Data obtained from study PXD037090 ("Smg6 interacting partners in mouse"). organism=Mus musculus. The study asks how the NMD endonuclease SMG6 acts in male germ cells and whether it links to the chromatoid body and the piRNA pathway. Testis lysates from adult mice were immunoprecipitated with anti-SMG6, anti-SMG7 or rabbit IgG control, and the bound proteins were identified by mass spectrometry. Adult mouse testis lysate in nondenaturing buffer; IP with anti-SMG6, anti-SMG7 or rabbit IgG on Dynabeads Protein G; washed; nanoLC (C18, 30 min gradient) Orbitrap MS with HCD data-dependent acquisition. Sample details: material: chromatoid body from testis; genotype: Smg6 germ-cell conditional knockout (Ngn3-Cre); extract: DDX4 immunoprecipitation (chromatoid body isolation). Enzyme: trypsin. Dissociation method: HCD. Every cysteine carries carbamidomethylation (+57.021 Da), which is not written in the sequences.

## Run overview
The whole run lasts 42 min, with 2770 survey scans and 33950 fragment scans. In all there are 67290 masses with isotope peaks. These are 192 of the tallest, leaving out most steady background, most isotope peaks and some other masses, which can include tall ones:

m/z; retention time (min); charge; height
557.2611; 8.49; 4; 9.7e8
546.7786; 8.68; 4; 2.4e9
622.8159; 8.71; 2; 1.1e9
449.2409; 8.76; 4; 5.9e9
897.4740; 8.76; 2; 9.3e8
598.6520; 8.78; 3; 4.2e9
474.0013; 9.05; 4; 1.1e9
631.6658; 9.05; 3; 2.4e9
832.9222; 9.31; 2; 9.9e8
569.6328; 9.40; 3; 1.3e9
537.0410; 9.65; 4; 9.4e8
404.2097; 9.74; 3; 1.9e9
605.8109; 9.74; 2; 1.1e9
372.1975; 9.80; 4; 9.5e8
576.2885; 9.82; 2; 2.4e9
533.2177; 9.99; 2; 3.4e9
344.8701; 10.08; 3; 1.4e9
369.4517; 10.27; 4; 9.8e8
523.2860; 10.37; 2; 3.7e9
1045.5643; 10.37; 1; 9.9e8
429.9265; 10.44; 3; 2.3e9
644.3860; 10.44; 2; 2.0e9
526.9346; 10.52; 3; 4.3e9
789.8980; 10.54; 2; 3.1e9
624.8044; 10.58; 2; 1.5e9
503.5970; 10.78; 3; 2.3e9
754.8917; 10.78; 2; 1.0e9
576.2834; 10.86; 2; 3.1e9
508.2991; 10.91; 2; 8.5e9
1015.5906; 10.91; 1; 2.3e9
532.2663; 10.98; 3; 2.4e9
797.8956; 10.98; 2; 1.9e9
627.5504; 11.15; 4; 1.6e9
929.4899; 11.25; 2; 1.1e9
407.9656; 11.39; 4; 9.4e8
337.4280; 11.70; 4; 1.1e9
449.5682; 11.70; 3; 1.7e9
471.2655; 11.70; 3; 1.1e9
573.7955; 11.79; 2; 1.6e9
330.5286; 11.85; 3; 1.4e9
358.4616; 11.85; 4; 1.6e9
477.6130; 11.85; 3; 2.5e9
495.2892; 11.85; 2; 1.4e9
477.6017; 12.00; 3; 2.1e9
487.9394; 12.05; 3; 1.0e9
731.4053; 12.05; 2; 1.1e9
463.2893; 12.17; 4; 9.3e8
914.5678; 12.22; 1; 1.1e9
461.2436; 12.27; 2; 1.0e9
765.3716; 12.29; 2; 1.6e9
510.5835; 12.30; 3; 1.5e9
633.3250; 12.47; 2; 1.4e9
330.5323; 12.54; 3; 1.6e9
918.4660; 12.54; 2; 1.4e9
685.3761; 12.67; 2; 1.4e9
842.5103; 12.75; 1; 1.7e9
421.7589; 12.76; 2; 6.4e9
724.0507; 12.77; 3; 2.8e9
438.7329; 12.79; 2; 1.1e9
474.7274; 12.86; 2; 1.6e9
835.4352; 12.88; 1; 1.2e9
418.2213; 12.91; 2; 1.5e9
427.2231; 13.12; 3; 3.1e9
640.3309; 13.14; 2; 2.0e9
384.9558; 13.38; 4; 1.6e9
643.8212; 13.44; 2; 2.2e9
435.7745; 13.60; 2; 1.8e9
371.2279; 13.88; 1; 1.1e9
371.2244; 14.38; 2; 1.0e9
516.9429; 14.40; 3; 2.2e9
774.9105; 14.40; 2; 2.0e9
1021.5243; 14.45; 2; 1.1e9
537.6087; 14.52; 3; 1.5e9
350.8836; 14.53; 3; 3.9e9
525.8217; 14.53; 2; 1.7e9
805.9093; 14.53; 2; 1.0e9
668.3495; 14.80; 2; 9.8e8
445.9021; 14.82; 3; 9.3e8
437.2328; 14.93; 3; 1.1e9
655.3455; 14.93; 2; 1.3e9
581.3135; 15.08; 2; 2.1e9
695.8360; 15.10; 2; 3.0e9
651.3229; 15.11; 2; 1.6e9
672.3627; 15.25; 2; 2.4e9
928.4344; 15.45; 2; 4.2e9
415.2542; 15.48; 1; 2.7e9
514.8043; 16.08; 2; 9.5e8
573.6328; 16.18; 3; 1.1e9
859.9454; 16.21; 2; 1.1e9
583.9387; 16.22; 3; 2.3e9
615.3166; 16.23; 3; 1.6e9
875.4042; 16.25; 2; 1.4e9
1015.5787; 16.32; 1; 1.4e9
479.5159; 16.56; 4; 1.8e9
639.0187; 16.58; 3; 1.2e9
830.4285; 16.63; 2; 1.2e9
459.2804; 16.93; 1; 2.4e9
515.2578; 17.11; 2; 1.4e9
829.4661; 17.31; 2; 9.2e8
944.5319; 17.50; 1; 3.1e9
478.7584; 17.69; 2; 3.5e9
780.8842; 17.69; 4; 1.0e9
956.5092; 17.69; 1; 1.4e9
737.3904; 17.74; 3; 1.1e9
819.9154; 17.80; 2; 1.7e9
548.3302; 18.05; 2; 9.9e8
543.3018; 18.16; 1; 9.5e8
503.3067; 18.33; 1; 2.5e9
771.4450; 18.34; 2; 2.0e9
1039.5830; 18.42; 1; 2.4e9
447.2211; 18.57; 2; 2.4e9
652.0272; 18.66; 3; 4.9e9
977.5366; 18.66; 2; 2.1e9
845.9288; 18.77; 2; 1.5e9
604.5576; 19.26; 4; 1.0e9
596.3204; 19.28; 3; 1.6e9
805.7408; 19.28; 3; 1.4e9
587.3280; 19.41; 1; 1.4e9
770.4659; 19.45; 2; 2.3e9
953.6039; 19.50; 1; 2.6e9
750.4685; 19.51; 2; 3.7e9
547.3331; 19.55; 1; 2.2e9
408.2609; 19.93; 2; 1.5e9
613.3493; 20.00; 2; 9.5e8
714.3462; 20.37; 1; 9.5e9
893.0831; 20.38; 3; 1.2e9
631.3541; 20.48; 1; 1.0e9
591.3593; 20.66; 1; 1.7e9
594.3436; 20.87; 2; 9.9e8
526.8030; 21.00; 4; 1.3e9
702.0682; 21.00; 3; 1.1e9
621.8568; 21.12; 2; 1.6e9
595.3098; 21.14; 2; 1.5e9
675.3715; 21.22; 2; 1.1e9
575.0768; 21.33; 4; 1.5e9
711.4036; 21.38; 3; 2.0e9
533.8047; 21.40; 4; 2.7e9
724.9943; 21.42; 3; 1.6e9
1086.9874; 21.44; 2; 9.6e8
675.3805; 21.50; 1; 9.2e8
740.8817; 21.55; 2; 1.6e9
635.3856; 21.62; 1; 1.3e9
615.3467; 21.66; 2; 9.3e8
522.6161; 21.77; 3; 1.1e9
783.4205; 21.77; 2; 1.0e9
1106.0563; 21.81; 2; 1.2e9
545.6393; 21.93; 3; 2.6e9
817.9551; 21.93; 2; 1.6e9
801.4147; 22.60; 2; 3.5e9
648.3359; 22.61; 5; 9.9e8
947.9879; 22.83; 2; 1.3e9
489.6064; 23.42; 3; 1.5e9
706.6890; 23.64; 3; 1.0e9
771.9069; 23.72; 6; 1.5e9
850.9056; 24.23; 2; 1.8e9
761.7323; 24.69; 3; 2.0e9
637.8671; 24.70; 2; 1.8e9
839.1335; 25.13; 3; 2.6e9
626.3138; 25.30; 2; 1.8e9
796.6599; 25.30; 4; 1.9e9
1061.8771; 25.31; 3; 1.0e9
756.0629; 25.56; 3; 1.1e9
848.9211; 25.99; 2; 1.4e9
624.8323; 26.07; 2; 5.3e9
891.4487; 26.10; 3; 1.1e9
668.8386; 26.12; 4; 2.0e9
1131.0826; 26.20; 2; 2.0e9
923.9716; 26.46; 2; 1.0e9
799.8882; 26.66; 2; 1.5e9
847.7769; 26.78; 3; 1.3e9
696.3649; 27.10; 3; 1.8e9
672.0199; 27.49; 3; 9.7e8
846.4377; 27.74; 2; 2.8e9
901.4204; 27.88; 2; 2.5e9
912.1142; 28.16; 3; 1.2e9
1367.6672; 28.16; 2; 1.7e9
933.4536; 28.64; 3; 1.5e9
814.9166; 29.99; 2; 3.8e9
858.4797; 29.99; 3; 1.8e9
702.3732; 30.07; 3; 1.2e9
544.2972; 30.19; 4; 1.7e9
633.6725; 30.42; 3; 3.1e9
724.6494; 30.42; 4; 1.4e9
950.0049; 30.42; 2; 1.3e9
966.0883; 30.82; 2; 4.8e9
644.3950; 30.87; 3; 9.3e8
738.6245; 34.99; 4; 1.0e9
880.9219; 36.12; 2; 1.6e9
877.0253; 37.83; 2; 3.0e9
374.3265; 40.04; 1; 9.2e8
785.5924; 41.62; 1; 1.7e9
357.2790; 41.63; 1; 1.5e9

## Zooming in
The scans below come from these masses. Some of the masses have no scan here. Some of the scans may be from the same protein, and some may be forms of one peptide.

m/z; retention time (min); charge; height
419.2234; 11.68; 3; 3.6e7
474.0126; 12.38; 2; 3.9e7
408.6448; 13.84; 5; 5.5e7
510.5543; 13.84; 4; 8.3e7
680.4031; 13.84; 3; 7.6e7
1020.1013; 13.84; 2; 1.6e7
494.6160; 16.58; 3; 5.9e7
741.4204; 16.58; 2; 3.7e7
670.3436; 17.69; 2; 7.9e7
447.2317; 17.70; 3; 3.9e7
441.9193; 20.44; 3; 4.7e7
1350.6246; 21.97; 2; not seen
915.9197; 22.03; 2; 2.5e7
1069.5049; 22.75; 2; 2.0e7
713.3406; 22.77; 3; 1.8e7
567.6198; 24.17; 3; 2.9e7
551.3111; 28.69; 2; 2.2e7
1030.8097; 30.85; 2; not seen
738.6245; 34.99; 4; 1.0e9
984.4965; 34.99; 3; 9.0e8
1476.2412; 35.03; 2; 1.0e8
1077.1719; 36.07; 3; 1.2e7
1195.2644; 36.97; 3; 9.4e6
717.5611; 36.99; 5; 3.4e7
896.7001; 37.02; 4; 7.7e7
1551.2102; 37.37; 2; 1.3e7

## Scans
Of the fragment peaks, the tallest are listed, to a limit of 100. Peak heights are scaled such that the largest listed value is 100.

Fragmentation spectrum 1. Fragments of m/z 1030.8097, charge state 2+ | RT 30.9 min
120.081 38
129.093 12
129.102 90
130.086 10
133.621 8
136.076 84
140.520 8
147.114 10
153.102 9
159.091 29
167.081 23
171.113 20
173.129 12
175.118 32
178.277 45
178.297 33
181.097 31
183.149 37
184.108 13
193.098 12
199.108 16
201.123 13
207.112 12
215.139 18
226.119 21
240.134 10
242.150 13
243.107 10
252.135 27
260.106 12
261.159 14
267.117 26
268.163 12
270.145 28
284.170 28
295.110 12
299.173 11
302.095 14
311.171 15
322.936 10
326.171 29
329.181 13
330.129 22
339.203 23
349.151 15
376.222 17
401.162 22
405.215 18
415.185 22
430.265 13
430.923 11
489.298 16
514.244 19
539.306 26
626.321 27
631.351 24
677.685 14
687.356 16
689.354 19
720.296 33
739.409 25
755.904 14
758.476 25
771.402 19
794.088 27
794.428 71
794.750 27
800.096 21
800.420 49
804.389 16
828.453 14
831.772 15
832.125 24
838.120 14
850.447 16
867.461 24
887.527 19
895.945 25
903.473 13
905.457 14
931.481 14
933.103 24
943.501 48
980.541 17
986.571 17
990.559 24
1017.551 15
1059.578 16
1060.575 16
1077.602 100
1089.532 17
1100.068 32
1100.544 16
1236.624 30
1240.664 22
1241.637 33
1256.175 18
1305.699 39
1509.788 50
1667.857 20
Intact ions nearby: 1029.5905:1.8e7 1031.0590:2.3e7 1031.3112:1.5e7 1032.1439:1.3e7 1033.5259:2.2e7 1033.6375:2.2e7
Leading candidate: none found

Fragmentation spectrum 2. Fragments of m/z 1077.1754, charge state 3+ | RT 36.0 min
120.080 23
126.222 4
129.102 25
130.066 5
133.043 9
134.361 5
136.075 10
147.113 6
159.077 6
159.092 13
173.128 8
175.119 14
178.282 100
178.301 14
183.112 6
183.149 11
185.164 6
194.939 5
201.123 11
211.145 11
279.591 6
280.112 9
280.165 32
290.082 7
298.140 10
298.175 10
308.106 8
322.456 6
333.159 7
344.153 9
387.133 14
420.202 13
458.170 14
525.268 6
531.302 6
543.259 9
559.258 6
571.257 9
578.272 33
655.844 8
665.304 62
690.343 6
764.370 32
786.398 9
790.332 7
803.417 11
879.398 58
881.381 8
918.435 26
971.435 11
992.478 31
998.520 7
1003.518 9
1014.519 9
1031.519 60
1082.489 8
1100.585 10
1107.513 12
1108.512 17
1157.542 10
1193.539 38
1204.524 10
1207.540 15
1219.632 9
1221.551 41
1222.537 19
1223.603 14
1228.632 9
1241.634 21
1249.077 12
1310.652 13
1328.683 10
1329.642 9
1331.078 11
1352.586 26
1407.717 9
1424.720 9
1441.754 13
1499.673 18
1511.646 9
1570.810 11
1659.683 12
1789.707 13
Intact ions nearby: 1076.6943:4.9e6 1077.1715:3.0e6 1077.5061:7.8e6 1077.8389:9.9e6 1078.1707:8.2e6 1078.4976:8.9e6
Leading candidate: KLMSANASDLPLSIECFMNDIDVSGTMNR 99%
Identified fragments: [(120.08, "Imm-F"), (133.04, "Imm-C(cam)"), (159.08, "SA internal"), (173.13, "LS-CO internal"), (175.12, "y1"), (183.11, "LS-H2O internal"), (183.15, "LP-CO internal"), (201.12, "LS internal"), (211.15, "LP internal"), (280.11, "CF-CO internal"), (280.17, "PLS-H2O internal"), (290.08, "EC internal"), (298.18, "PLS internal"), (308.11, "CF internal"), (333.16, "y6 2+"), (344.15, "SANA internal"), (420.20, "y3"), (531.30, "b5"), (578.27, "y5"), (655.84, "b13-H2O 2+"), (665.30, "y6"), (764.37, "y7"), (803.42, "b8"), (879.40, "y8"), (918.44, "b9"), (992.48, "y9"), (1003.52, "a10"), (1031.52, "b10"), (1107.51, "y10"), (1108.51, "y10 13C"), (1204.52, "y11-NH3"), (1221.55, "y11"), (1328.68, "b13"), (1352.59, "y12"), (1441.75, "b14"), (1499.67, "y13"), (1570.81, "b15"), (1659.68, "y14")]

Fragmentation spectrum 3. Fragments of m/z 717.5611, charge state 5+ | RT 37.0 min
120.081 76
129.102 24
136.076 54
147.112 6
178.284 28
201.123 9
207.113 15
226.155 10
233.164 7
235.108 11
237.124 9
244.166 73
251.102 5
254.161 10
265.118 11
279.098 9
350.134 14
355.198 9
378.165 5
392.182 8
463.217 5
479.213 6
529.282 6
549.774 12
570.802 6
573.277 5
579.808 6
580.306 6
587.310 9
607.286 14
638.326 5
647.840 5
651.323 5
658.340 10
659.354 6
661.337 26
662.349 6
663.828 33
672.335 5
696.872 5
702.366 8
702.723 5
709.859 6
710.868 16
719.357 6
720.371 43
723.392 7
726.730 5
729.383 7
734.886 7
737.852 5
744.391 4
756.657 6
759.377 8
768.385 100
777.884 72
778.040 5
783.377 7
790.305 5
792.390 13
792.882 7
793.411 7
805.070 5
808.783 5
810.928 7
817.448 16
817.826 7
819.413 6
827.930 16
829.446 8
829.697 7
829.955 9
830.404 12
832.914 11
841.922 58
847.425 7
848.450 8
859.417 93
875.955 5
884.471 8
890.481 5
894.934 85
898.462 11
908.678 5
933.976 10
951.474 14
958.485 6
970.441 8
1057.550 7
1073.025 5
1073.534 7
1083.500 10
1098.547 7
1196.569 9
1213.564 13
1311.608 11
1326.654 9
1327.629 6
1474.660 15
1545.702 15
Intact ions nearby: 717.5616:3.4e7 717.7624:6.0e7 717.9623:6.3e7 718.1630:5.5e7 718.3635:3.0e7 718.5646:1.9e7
Leading candidate: RPWFAGDKVTYVDFLAYDILDQYRMFEPK 99%
Identified fragments: [(120.08, "Imm-F"), (129.10, "y1-H2O"), (136.08, "Imm-Y"), (147.11, "y1"), (201.12, "VT internal"), (207.11, "AY-CO internal"), (226.16, "y2-H2O"), (235.11, "AY internal"), (237.12, "TY-CO internal"), (244.17, "y2"), (251.10, "YD-CO internal"), (254.16, "b2"), (265.12, "TY internal"), (279.10, "YD internal"), (350.13, "AYD internal"), (355.20, "y3-H2O"), (378.17, "YVD internal"), (392.18, "YDI internal"), (463.22, "LAYD internal"), (479.21, "TYVD internal"), (529.28, "b9 2+"), (549.77, "y8 2+"), (570.80, "b10-H2O 2+"), (573.28, "y13 3+"), (579.81, "b10 2+"), (580.31, "b10 2+ 13C"), (587.31, "b4"), (607.29, "y9 2+"), (651.32, "y5"), (658.34, "b5"), (661.34, "b11 2+"), (663.83, "y10 2+"), (702.37, "b12-NH3 2+"), (710.87, "b12 2+"), (720.37, "y11 2+"), (759.38, "b13-H2O 2+"), (768.39, "b13 2+"), (777.88, "y12 2+"), (830.40, "b7"), (832.91, "b14-H2O 2+"), (841.92, "b14 2+"), (859.42, "y13 2+"), (894.93, "y14 2+"), (898.46, "b15 2+"), (933.98, "b16 2+"), (951.47, "y15 2+"), (958.49, "b8"), (1057.55, "b9"), (1073.03, "b18 2+"), (1073.53, "b18 2+ 13C"), (1098.55, "y8"), (1213.56, "y9"), (1326.65, "y10")]

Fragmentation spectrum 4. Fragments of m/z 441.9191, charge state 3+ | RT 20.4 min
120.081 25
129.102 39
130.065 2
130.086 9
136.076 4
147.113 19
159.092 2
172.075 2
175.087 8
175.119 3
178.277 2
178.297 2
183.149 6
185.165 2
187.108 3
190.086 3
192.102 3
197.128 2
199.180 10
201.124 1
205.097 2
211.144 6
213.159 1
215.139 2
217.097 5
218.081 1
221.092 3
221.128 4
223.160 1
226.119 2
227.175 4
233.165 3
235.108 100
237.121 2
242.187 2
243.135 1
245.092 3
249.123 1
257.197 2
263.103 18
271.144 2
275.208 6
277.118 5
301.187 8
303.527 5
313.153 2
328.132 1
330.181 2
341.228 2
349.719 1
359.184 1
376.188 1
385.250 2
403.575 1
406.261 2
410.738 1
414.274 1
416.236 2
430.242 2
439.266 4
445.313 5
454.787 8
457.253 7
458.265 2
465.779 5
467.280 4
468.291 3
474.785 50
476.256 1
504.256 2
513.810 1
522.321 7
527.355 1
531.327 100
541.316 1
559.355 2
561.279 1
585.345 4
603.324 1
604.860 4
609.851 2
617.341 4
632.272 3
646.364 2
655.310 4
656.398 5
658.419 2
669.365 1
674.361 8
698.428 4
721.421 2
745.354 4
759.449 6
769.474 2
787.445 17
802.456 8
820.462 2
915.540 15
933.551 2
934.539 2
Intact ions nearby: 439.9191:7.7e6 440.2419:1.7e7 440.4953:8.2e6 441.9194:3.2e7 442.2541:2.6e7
Leading candidate: DFLARFEGLKK 50%; DFIARFEGLKK 50%
The I/L forms fit the peaks equally well.
Identified fragments for the first candidate: [(120.08, "Imm-F"), (129.10, "y1-H2O"), (130.09, "y1-NH3"), (147.11, "y1"), (223.16, "y4 2+"), (235.11, "a2"), (242.19, "LK internal"), (245.09, "b2-H2O"), (249.12, "FE-CO internal"), (257.20, "y2-H2O"), (263.10, "b2"), (275.21, "y2"), (277.12, "FE internal"), (341.23, "LAR internal"), (376.19, "b3"), (403.58, "y10 3+"), (439.27, "y7 2+"), (445.31, "y4"), (465.78, "y8-H2O 2+"), (474.79, "y8 2+"), (504.26, "ARFE internal"), (522.32, "y9-H2O 2+"), (531.33, "y9 2+"), (603.32, "b5"), (604.86, "y10 2+"), (721.42, "y6")]

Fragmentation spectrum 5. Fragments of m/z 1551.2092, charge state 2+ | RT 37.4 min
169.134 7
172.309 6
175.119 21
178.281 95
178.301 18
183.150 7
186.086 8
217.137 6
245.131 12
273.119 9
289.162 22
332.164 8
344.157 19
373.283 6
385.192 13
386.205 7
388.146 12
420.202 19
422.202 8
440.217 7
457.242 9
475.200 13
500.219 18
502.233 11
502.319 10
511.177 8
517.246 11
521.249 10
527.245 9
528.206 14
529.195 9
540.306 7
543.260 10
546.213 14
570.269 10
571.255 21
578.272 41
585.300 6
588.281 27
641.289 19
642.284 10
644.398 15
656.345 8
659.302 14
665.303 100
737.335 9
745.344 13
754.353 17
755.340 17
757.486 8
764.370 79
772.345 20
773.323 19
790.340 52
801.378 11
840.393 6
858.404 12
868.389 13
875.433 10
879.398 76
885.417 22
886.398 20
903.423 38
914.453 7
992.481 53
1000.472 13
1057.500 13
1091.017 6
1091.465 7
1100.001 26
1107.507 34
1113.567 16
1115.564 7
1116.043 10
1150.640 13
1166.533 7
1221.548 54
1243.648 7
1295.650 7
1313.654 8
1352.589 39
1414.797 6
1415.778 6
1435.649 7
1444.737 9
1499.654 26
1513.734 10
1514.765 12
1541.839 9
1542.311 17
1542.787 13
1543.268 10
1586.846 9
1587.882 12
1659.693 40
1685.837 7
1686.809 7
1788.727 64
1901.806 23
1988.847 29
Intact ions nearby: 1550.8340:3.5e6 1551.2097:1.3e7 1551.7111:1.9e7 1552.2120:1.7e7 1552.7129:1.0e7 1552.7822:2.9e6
Compared with scan 2, this peptide measures about 128.10 Da lighter. Shared peaks include that scan's y7, y8, y9, y10, y11, y12, y13 and y14. Moved by the same mass: that scan's b9 to 790.34 (b8 here), b10 to 903.42 (b9 here).
Leading candidate: LMSANASDLPLSIECFMNDIDVSGTMNR 99%
Identified fragments: [(175.12, "y1"), (186.09, "AN internal"), (217.14, "a2"), (245.13, "b2"), (273.12, "SAN internal"), (289.16, "y2"), (332.16, "b3"), (344.16, "SANA internal"), (385.19, "b4-H2O"), (388.15, "NASD internal"), (420.20, "y3"), (500.22, "b5-NH3"), (517.25, "b5"), (521.25, "y4"), (540.31, "PLSIE internal"), (570.27, "b6-H2O"), (571.26, "b6-NH3"), (578.27, "y5"), (588.28, "b6"), (665.30, "y6"), (764.37, "y7"), (790.34, "b8"), (875.43, "a9"), (879.40, "y8"), (885.42, "b9-H2O"), (886.40, "b9-NH3"), (903.42, "b9"), (992.48, "y9"), (1000.47, "b10"), (1100.00, "y19 2+"), (1107.51, "y10"), (1113.57, "b11"), (1221.55, "y11"), (1295.65, "b13-H2O"), (1352.59, "y12"), (1499.65, "y13"), (1659.69, "y14"), (1788.73, "y15"), (1901.81, "y16"), (1988.85, "y17")]
Probable second peptide in the scan: VLCELADLQDKEVGDGTTSVVIIAAELLK/2 at m/z 1550.33, with y3 373.28, b4 502.23, y4 502.32, y6 644.40, y7 757.49, b7 801.38

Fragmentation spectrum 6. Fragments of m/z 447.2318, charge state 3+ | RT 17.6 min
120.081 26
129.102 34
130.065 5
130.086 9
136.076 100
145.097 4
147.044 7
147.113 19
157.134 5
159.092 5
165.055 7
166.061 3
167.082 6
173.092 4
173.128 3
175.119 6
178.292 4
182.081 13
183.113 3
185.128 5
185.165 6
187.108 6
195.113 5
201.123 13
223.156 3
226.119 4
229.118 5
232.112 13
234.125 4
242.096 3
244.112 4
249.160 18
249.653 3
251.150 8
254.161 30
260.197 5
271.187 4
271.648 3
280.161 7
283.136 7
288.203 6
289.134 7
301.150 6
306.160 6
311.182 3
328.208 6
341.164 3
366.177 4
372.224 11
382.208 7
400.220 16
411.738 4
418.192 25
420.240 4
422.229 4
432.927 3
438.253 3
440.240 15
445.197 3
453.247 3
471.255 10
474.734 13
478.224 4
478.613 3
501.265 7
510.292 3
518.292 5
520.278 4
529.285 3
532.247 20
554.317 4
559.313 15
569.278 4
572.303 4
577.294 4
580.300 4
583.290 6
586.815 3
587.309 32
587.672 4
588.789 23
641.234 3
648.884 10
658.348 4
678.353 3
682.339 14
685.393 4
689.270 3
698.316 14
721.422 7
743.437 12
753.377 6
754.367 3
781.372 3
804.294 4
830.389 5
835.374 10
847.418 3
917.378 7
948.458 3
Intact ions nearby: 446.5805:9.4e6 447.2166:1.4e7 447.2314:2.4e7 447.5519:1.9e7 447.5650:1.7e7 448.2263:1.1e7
Against scan 3, this peptide measures about 2244.10 Da lighter. The peaks in common include scan 3's b2, b4, b5, b7 and b9 2+.
Leading candidate: RPWFAGDKVTY 99%
Identified fragments: [(120.08, "Imm-F"), (136.08, "Imm-Y"), (159.09, "Imm-W"), (182.08, "y1"), (254.16, "b2"), (301.15, "GDK internal"), (400.22, "GDKV internal"), (422.23, "b3-H2O"), (440.24, "b3"), (510.29, "y4"), (520.28, "b9-H2O 2+"), (529.29, "b9 2+"), (559.31, "a4"), (583.29, "y10-H2O 2+"), (587.31, "b4"), (658.35, "b5"), (682.34, "y6"), (753.38, "y7"), (830.39, "b7")]

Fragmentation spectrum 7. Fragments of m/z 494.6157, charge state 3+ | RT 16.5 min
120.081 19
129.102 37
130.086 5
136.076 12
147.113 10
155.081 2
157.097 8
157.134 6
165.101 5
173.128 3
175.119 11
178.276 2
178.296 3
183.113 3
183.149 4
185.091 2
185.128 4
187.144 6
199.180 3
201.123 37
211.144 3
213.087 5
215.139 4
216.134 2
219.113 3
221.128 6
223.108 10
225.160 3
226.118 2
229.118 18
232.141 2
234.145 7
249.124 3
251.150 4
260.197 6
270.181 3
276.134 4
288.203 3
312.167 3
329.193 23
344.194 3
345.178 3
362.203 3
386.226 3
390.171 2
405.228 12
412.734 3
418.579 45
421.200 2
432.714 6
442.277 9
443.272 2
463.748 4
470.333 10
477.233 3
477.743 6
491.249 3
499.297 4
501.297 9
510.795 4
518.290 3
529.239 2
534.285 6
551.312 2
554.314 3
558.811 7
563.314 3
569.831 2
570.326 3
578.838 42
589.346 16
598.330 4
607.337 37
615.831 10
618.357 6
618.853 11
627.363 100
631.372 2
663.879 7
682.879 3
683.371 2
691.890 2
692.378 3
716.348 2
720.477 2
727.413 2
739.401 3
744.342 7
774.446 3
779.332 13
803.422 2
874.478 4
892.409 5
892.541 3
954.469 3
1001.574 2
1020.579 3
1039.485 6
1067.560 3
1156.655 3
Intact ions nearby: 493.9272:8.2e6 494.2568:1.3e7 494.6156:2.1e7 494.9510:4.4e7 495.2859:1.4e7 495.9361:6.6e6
Leading candidate: VEPPLRSVLEQSK 99%
Identified fragments: [(129.10, "y1-H2O"), (130.09, "y1-NH3"), (147.11, "y1"), (201.12, "a2"), (216.13, "y2-H2O"), (229.12, "b2"), (234.15, "y2"), (344.19, "y3-H2O"), (345.18, "y3-NH3"), (362.20, "y3"), (386.23, "y10 3+"), (418.58, "y11 3+"), (491.25, "y4"), (569.83, "y10-H2O 2+"), (570.33, "y10-NH3 2+"), (578.84, "y10 2+"), (618.36, "y11-H2O 2+"), (618.85, "y11-NH3 2+"), (627.36, "y11 2+"), (682.88, "y12-H2O 2+"), (683.37, "y12-NH3 2+"), (691.89, "y12 2+")]

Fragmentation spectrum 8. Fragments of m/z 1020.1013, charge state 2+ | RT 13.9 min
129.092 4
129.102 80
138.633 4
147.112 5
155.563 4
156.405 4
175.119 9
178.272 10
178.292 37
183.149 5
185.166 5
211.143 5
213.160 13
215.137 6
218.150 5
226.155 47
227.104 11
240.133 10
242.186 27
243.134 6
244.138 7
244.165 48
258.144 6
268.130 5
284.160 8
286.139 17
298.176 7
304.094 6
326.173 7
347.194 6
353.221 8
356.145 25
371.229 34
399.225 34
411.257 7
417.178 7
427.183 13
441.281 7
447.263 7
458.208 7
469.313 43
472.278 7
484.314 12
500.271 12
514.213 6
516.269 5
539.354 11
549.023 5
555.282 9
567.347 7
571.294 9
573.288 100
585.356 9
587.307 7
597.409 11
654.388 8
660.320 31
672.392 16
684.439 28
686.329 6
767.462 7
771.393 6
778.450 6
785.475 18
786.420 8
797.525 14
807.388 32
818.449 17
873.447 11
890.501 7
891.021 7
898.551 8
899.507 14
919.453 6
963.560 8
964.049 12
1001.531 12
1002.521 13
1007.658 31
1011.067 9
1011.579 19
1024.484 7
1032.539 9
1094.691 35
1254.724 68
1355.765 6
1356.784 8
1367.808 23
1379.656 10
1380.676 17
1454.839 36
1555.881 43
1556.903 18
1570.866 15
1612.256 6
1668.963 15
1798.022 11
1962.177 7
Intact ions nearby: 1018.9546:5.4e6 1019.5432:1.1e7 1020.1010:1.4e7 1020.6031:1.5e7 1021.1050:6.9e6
Leading candidate: IKELTSICSPIISKPKPK 99%
Identified fragments: [(129.10, "y1-H2O"), (147.11, "y1"), (183.15, "PI-CO internal"), (211.14, "PI internal"), (215.14, "LT internal"), (226.16, "y2-H2O"), (240.13, "KE-H2O internal"), (242.19, "b2"), (243.13, "EL internal"), (244.17, "y2"), (258.14, "KE internal"), (298.18, "SPI internal"), (353.22, "b3-H2O"), (371.23, "b3"), (411.26, "SPII internal"), (441.28, "SKPK internal"), (458.21, "ICSP internal"), (469.31, "y4"), (472.28, "KELT internal"), (484.31, "b4"), (539.35, "PIISK internal"), (567.35, "b5-H2O"), (585.36, "b5"), (597.41, "y5"), (654.39, "b6-H2O"), (672.39, "b6"), (684.44, "y6"), (767.46, "b7-H2O"), (778.45, "y14 2+"), (785.48, "b7"), (797.53, "y7"), (890.50, "y16-H2O 2+"), (899.51, "y16 2+"), (963.56, "y17 2+"), (1007.66, "y9"), (1011.58, "parent-NH3 2+"), (1032.54, "b9"), (1094.69, "y10"), (1254.72, "y11"), (1355.77, "b12"), (1367.81, "y12"), (1454.84, "y13"), (1555.88, "y14"), (1668.96, "y15"), (1798.02, "y16")]

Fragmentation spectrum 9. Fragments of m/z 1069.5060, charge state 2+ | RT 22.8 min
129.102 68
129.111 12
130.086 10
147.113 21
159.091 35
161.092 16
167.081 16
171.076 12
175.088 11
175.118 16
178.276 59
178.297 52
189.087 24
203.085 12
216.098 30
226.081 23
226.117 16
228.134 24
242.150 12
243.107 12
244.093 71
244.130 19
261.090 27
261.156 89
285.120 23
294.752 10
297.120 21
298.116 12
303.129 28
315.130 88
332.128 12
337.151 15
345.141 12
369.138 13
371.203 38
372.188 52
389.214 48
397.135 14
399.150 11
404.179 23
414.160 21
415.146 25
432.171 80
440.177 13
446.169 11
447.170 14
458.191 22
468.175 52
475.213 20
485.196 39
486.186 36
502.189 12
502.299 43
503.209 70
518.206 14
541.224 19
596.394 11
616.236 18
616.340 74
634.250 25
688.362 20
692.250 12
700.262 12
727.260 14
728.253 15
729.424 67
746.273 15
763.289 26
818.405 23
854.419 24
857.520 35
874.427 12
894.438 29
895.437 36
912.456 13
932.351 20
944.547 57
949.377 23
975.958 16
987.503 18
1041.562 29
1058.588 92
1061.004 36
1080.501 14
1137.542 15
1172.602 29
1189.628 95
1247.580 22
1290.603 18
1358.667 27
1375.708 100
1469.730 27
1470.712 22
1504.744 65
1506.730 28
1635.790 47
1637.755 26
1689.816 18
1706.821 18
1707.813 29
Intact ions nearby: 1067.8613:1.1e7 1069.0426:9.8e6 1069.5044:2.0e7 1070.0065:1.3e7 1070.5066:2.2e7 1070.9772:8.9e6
Leading candidate: STNEAMEWMNSKLNLQNK 99%
Identified fragments: [(129.10, "y1-H2O"), (130.09, "y1-NH3"), (147.11, "y1"), (159.09, "Imm-W"), (161.09, "a2"), (171.08, "b2-H2O"), (175.09, "AM-CO internal"), (189.09, "b2"), (203.09, "AM internal"), (216.10, "TN internal"), (226.08, "NE-H2O internal"), (228.13, "LN internal"), (242.15, "LQ internal"), (243.11, "QN internal"), (244.09, "NE internal"), (244.13, "y2-NH3"), (261.09, "ME internal"), (261.16, "y2"), (285.12, "b3-H2O"), (297.12, "NEA-H2O internal"), (303.13, "b3"), (315.13, "NEA internal"), (332.13, "EAM internal"), (345.14, "TNE internal"), (371.20, "y3-H2O"), (372.19, "y3-NH3"), (389.21, "y3"), (404.18, "a4"), (414.16, "b4-H2O"), (415.15, "b4-NH3"), (432.17, "b4"), (446.17, "NEAM internal"), (447.17, "MEW internal"), (475.21, "a5"), (485.20, "b5-H2O"), (486.19, "b5-NH3"), (502.30, "y4"), (503.21, "b5"), (518.21, "AMEW internal"), (616.24, "b6-H2O"), (616.34, "y5"), (634.25, "b6"), (688.36, "y11 2+"), (729.42, "y6"), (746.27, "b7-NH3"), (763.29, "b7"), (818.41, "y13 2+"), (857.52, "y7"), (932.35, "b8-NH3"), (944.55, "y8"), (949.38, "b8"), (1041.56, "y9-NH3"), (1058.59, "y9"), (1061.00, "parent-NH3 2+"), (1172.60, "y10-NH3"), (1189.63, "y10"), (1358.67, "y11-NH3"), (1375.71, "y11"), (1504.74, "y12"), (1635.79, "y13"), (1689.82, "y14-NH3"), (1706.82, "y14"), (1707.81, "y14 13C")]

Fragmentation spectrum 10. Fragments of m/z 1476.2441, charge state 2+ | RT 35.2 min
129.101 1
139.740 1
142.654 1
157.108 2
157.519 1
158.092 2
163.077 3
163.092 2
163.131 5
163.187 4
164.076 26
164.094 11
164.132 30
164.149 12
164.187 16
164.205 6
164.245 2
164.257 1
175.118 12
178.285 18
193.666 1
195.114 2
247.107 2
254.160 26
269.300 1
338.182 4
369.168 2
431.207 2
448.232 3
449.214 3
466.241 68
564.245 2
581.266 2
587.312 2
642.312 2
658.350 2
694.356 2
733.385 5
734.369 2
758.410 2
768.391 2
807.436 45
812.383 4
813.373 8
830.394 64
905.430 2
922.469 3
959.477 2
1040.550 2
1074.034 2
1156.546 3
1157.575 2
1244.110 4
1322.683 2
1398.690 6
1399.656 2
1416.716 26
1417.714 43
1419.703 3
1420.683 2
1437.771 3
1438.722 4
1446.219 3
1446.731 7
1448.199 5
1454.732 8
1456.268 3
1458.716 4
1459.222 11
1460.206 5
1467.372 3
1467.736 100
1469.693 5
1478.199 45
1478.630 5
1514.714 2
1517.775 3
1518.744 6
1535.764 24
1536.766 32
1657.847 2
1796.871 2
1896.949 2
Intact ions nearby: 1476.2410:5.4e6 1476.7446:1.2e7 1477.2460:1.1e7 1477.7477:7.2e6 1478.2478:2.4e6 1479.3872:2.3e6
Against scan 3, the neutral mass is about 632.30 Da lighter. Recurring here: scan 3's b2, b4, b5, b7 and b13 2+. Moved by the same mass: scan 3's y8 to 466.24 (y3 here), y9 to 581.27 (y4 here), y10 to 694.36 (y5 here).
Leading candidate: RPWFAGDKVTYVDFLAYDILDQYR 99%
Identified fragments: [(157.11, "y1-H2O"), (158.09, "y1-NH3"), (175.12, "y1"), (254.16, "b2"), (338.18, "y2"), (431.21, "PWF internal"), (448.23, "y3-H2O"), (449.21, "y3-NH3"), (466.24, "y3"), (564.25, "y4-NH3"), (581.27, "y4"), (587.31, "b4"), (658.35, "b5"), (694.36, "y5"), (768.39, "b13 2+"), (807.44, "y6"), (812.38, "b7-H2O"), (813.37, "b7-NH3"), (830.39, "b7"), (905.43, "y7-NH3"), (922.47, "y7"), (1156.55, "y9"), (1398.69, "y11-H2O"), (1416.72, "y11"), (1417.71, "y11 13C"), (1467.74, "parent-NH3 2+"), (1514.71, "y12-NH3"), (1518.74, "b13-NH3"), (1535.76, "b13"), (1536.77, "b13 13C")]

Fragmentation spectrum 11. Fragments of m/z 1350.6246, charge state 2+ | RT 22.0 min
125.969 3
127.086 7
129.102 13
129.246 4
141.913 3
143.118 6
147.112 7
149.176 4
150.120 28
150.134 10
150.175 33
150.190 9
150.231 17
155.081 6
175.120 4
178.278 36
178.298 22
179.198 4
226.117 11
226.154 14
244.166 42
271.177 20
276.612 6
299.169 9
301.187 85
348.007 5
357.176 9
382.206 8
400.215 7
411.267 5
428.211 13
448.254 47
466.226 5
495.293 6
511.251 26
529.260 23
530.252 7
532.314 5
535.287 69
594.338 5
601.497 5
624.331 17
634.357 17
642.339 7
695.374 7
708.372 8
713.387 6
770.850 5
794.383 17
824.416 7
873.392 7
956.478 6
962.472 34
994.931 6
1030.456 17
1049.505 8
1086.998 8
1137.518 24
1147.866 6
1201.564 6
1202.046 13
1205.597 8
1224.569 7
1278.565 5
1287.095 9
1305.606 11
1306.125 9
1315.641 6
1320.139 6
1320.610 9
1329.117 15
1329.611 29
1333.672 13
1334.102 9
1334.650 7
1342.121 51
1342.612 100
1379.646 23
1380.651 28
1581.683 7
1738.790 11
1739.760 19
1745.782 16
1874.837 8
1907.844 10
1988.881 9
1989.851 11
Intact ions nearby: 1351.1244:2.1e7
Leading candidate: AGGIETIANEYSDRCTPACVSFGPK 99%
Identified fragments: [(127.09, "GP-CO internal"), (129.10, "y1-H2O"), (147.11, "y1"), (155.08, "GP internal"), (226.15, "y2-H2O"), (244.17, "y2"), (271.18, "a4"), (299.17, "b4"), (301.19, "y3"), (357.18, "GGIE internal"), (400.22, "a5"), (428.21, "b5"), (448.25, "y4"), (511.25, "b6-H2O"), (529.26, "b6"), (535.29, "y5"), (624.33, "b7-H2O"), (634.36, "y6"), (642.34, "b7"), (695.37, "b8-H2O"), (713.39, "b8"), (794.38, "y7"), (956.48, "b10"), (962.47, "y9"), (1201.56, "y21 2+"), (1342.12, "parent-NH3 2+"), (1342.61, "parent-NH3 2+ 13C"), (1379.65, "y12"), (1380.65, "y12 13C"), (1581.68, "y14"), (1738.79, "b16")]

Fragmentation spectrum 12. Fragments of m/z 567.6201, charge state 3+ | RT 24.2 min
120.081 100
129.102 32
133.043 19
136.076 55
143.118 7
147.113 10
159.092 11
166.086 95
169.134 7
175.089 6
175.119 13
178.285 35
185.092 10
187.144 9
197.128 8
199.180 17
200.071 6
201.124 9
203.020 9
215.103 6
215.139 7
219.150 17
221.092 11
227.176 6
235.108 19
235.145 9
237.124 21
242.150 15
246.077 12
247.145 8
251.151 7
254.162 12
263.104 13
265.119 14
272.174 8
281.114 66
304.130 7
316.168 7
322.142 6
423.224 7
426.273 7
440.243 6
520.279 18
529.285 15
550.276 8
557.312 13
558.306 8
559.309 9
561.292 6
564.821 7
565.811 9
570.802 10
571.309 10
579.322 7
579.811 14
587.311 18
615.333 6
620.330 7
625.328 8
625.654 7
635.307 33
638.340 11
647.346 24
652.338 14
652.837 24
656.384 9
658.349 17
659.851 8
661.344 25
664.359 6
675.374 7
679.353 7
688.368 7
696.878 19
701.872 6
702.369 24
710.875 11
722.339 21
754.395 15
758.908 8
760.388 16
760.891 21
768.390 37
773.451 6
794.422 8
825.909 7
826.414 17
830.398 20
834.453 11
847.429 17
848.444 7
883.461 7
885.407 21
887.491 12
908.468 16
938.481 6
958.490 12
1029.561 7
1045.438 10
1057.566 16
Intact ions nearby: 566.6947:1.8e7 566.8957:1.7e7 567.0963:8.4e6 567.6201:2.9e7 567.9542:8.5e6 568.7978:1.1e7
Relative to scan 6, the neutral mass is about 361.16 Da heavier. The peaks in common include scan 6's b2, b3, b4, b5, b7 and b9 2+.
Leading candidate: RPWFAGDKVTYVDF 99%
Identified fragments: [(120.08, "Imm-F"), (136.08, "Imm-Y"), (159.09, "Imm-W"), (166.09, "y1"), (201.12, "VT internal"), (215.10, "VD internal"), (237.12, "TY-CO internal"), (254.16, "b2"), (263.10, "y2-H2O"), (265.12, "TY internal"), (281.11, "y2"), (440.24, "b3"), (520.28, "b9-H2O 2+"), (529.29, "b9 2+"), (570.80, "b10-H2O 2+"), (571.31, "b10-H2O 2+ 13C"), (579.81, "b10 2+"), (587.31, "b4"), (652.34, "b11-H2O 2+"), (658.35, "b5"), (661.34, "b11 2+"), (701.87, "b12-H2O 2+"), (702.37, "b12-NH3 2+"), (710.88, "b12 2+"), (768.39, "b13 2+"), (830.40, "b7"), (958.49, "b8"), (1029.56, "a9"), (1057.57, "b9")]

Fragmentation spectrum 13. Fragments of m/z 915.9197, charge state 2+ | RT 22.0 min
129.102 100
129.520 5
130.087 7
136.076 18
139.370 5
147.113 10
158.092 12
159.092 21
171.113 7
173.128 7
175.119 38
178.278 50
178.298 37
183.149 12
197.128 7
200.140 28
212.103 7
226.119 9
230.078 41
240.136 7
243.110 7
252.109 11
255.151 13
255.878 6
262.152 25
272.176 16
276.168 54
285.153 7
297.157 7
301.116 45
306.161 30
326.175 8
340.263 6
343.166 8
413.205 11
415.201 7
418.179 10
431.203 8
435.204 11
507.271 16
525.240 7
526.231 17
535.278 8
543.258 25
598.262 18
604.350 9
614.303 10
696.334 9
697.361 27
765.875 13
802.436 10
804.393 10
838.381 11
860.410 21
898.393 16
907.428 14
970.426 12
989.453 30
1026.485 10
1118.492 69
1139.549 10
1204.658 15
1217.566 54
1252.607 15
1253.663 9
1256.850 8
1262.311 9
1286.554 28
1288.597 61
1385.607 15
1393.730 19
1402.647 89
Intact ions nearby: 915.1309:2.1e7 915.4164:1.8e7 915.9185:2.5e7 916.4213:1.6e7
Leading candidate: NDAKNAVEEYVYEMR 99%
Identified fragments: [(136.08, "Imm-Y"), (158.09, "y1-NH3"), (171.11, "AV internal"), (175.12, "y1"), (200.14, "AK internal"), (230.08, "b2"), (301.12, "b3"), (306.16, "y2"), (418.18, "y3-NH3"), (435.20, "y3"), (525.24, "b5-H2O"), (526.23, "b5-NH3"), (543.26, "b5"), (598.26, "y4"), (614.30, "b6"), (696.33, "b7-NH3"), (765.88, "y12 2+"), (860.41, "y6"), (907.43, "parent-NH3 2+"), (989.45, "y7"), (1118.49, "y8"), (1217.57, "y9"), (1288.60, "y10"), (1385.61, "y11-NH3"), (1402.65, "y11")]

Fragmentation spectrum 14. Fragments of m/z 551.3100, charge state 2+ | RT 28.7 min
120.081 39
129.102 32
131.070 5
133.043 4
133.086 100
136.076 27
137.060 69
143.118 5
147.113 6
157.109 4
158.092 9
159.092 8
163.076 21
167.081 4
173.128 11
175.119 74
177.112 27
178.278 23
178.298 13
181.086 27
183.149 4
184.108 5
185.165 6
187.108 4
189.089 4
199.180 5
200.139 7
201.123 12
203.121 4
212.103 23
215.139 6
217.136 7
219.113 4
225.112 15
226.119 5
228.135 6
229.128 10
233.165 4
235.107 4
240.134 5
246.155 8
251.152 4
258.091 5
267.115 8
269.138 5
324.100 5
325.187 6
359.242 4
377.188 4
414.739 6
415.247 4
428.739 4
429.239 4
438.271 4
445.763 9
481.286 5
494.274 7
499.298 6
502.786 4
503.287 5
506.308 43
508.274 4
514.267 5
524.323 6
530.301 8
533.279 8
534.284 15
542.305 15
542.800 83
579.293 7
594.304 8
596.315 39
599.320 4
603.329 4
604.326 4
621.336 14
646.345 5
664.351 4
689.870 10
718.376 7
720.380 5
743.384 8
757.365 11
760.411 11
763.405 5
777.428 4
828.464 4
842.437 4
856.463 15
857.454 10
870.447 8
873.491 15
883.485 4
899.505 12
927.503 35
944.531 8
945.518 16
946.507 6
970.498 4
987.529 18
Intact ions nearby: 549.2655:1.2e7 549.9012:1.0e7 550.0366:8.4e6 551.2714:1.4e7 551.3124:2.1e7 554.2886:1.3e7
Leading candidate: PNLRDFLAR 99%
Identified fragments: [(120.08, "Imm-F"), (157.11, "y1-H2O"), (158.09, "y1-NH3"), (175.12, "y1"), (184.11, "a2"), (200.14, "NL-CO internal"), (212.10, "b2"), (228.14, "NL internal"), (229.13, "y2-NH3"), (246.16, "y2"), (325.19, "b3"), (359.24, "y3"), (428.74, "b7 2+"), (429.24, "b7 2+ 13C"), (445.76, "y7 2+"), (481.29, "b4"), (494.27, "y8-NH3 2+"), (502.79, "y8 2+"), (503.29, "y8 2+ 13C"), (506.31, "y4"), (542.31, "parent-H2O 2+"), (542.80, "parent-NH3 2+"), (579.29, "b5-NH3"), (596.32, "b5"), (603.33, "y5-H2O"), (621.34, "y5"), (743.38, "b6"), (760.41, "y6-NH3"), (777.43, "y6"), (856.46, "b7"), (873.49, "y7-NH3"), (899.51, "a8"), (927.50, "b8"), (987.53, "y8-NH3")]

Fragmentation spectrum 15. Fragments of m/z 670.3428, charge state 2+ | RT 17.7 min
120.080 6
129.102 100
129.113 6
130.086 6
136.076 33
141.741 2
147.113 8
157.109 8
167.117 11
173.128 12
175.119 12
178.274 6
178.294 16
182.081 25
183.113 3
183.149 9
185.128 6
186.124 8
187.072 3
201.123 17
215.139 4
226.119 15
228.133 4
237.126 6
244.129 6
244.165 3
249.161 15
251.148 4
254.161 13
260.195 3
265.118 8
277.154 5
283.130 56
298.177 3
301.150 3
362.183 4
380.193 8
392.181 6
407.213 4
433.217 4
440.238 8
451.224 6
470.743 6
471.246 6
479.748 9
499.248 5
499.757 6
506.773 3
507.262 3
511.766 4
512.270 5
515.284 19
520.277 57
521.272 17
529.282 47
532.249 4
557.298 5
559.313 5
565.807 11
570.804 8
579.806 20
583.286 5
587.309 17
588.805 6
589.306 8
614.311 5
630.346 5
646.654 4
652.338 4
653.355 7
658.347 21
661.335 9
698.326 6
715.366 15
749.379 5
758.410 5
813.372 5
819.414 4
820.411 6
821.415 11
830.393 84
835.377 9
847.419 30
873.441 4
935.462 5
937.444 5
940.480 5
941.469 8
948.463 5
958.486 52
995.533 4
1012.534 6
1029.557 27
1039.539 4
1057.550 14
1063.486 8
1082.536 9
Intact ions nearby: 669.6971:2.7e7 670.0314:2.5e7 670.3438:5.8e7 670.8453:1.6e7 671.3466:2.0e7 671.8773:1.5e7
Same neutral mass as scan 6, at another charge and at about the same time. Recurring here: that scan's b2, b3, b4, b5, b7, b9 2+ and y1.
Leading candidate: RPWFAGDKVTY 99%
Identified fragments: [(120.08, "Imm-F"), (129.11, "a1"), (136.08, "Imm-Y"), (173.13, "VT-CO internal"), (182.08, "y1"), (183.11, "VT-H2O internal"), (201.12, "VT internal"), (244.13, "DK internal"), (254.16, "b2"), (265.12, "y2-H2O"), (283.13, "y2"), (301.15, "GDK internal"), (440.24, "b3"), (470.74, "b8-H2O 2+"), (471.25, "b8-H2O 2+ 13C"), (479.75, "b8 2+"), (520.28, "b9-H2O 2+"), (529.28, "b9 2+"), (559.31, "a4"), (570.80, "b10-H2O 2+"), (579.81, "b10 2+"), (583.29, "y10-H2O 2+"), (587.31, "b4"), (630.35, "a5"), (658.35, "b5"), (661.34, "parent-H2O 2+"), (715.37, "b6"), (813.37, "b7-NH3"), (830.39, "b7"), (940.48, "b8-H2O"), (941.47, "b8-NH3"), (958.49, "b8"), (1029.56, "a9"), (1039.54, "b9-H2O"), (1057.55, "b9")]

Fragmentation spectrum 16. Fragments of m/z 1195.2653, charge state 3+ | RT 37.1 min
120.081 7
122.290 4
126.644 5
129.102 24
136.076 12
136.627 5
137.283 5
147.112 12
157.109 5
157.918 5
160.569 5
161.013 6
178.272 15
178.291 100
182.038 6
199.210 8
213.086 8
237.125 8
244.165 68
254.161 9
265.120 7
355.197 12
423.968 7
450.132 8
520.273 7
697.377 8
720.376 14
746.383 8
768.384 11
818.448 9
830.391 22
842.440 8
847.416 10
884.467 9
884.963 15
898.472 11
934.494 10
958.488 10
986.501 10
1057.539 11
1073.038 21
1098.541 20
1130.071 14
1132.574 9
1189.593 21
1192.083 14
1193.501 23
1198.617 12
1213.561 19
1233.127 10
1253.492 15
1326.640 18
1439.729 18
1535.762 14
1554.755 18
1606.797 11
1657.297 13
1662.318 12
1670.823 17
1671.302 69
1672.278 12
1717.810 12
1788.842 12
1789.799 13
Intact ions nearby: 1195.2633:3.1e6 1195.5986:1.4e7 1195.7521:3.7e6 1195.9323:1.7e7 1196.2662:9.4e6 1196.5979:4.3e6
Same neutral mass as scan 3, at another charge and at about the same time. Shared peaks include that scan's b15 2+, b18 2+, y1, y2, y8, y9, y10 and y11 2+.
Leading candidate: RPWFAGDKVTYVDFLAYDILDQYRMFEPK 99%
Identified fragments: [(120.08, "Imm-F"), (129.10, "y1-H2O"), (136.08, "Imm-Y"), (147.11, "y1"), (244.17, "y2"), (254.16, "b2"), (265.12, "TY internal"), (355.20, "y3-H2O"), (520.27, "y4"), (720.38, "y11 2+"), (768.38, "b13 2+"), (830.39, "b7"), (898.47, "b15 2+"), (958.49, "b8"), (1057.54, "b9"), (1073.04, "b18 2+"), (1098.54, "y8"), (1189.59, "parent-NH3 3+"), (1213.56, "y9"), (1326.64, "y10"), (1439.73, "y11"), (1535.76, "b13"), (1554.76, "y12"), (1657.30, "y27-NH3 2+"), (1662.32, "b27-NH3 2+"), (1670.82, "b27 2+"), (1717.81, "y13"), (1788.84, "y14")]

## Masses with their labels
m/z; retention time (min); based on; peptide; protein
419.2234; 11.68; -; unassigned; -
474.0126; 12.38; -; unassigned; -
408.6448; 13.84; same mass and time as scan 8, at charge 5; IKELTSICSPIISKPKPK; Hspa4
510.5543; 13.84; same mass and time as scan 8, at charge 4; IKELTSICSPIISKPKPK; Hspa4
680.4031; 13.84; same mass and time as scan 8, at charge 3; IKELTSICSPIISKPKPK; Hspa4
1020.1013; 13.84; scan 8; IKELTSICSPIISKPKPK; Hspa4
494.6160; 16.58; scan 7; VEPPLRSVLEQSK; Hspa4
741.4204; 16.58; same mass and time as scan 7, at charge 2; VEPPLRSVLEQSK; Hspa4
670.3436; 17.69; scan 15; RPWFAGDKVTY; Gstm1 (or a close relative)
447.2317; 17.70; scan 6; RPWFAGDKVTY; Gstm1 (or a close relative)
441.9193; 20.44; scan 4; DFLARFEGLKK (I or L uncertain); Gstm1 (or a close relative)
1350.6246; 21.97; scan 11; AGGIETIANEYSDRCTPACVSFGPK; Hspa4
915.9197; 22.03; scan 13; NDAKNAVEEYVYEMR; Hspa4
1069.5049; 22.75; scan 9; STNEAMEWMNSKLNLQNK; Hspa4
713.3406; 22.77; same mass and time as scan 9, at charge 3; STNEAMEWMNSKLNLQNK; Hspa4
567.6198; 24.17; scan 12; RPWFAGDKVTYVDF; Gstm1 (or a close relative)
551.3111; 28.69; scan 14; PNLRDFLAR; Gstm1 (or a close relative)
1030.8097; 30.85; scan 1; unassigned; -
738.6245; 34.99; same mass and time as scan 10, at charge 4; RPWFAGDKVTYVDFLAYDILDQYR; Gstm1 (or a close relative)
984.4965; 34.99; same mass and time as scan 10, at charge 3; RPWFAGDKVTYVDFLAYDILDQYR; Gstm1 (or a close relative)
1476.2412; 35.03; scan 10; RPWFAGDKVTYVDFLAYDILDQYR; Gstm1 (or a close relative)
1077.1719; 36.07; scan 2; KLMSANASDLPLSIECFMNDIDVSGTMNR; Hspa4
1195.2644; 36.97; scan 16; RPWFAGDKVTYVDFLAYDILDQYRMFEPK; Gstm1 (or a close relative)
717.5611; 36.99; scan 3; RPWFAGDKVTYVDFLAYDILDQYRMFEPK; Gstm1 (or a close relative)
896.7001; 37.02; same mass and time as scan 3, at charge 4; RPWFAGDKVTYVDFLAYDILDQYRMFEPK; Gstm1 (or a close relative)
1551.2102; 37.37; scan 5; LMSANASDLPLSIECFMNDIDVSGTMNR; Hspa4

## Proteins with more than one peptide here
- Scans 2, 5, 7, 8, 9, 11 and 13: 7 peptides of Heat shock 70 kDa protein 4 (Hspa4, Q61316). These scans cover residues 20-44, 275-303, 317-329, 616-630, 738-755 and 773-790 of its 841 residues.
- Scans 3, 4, 6, 10, 12, 14, 15 and 16: 6 peptides of Glutathione S-transferase Mu 1 (Gstm1, P10649). These scans cover residues 145-173 and 179-193 of its 218 residues. Each could also come from a close relative.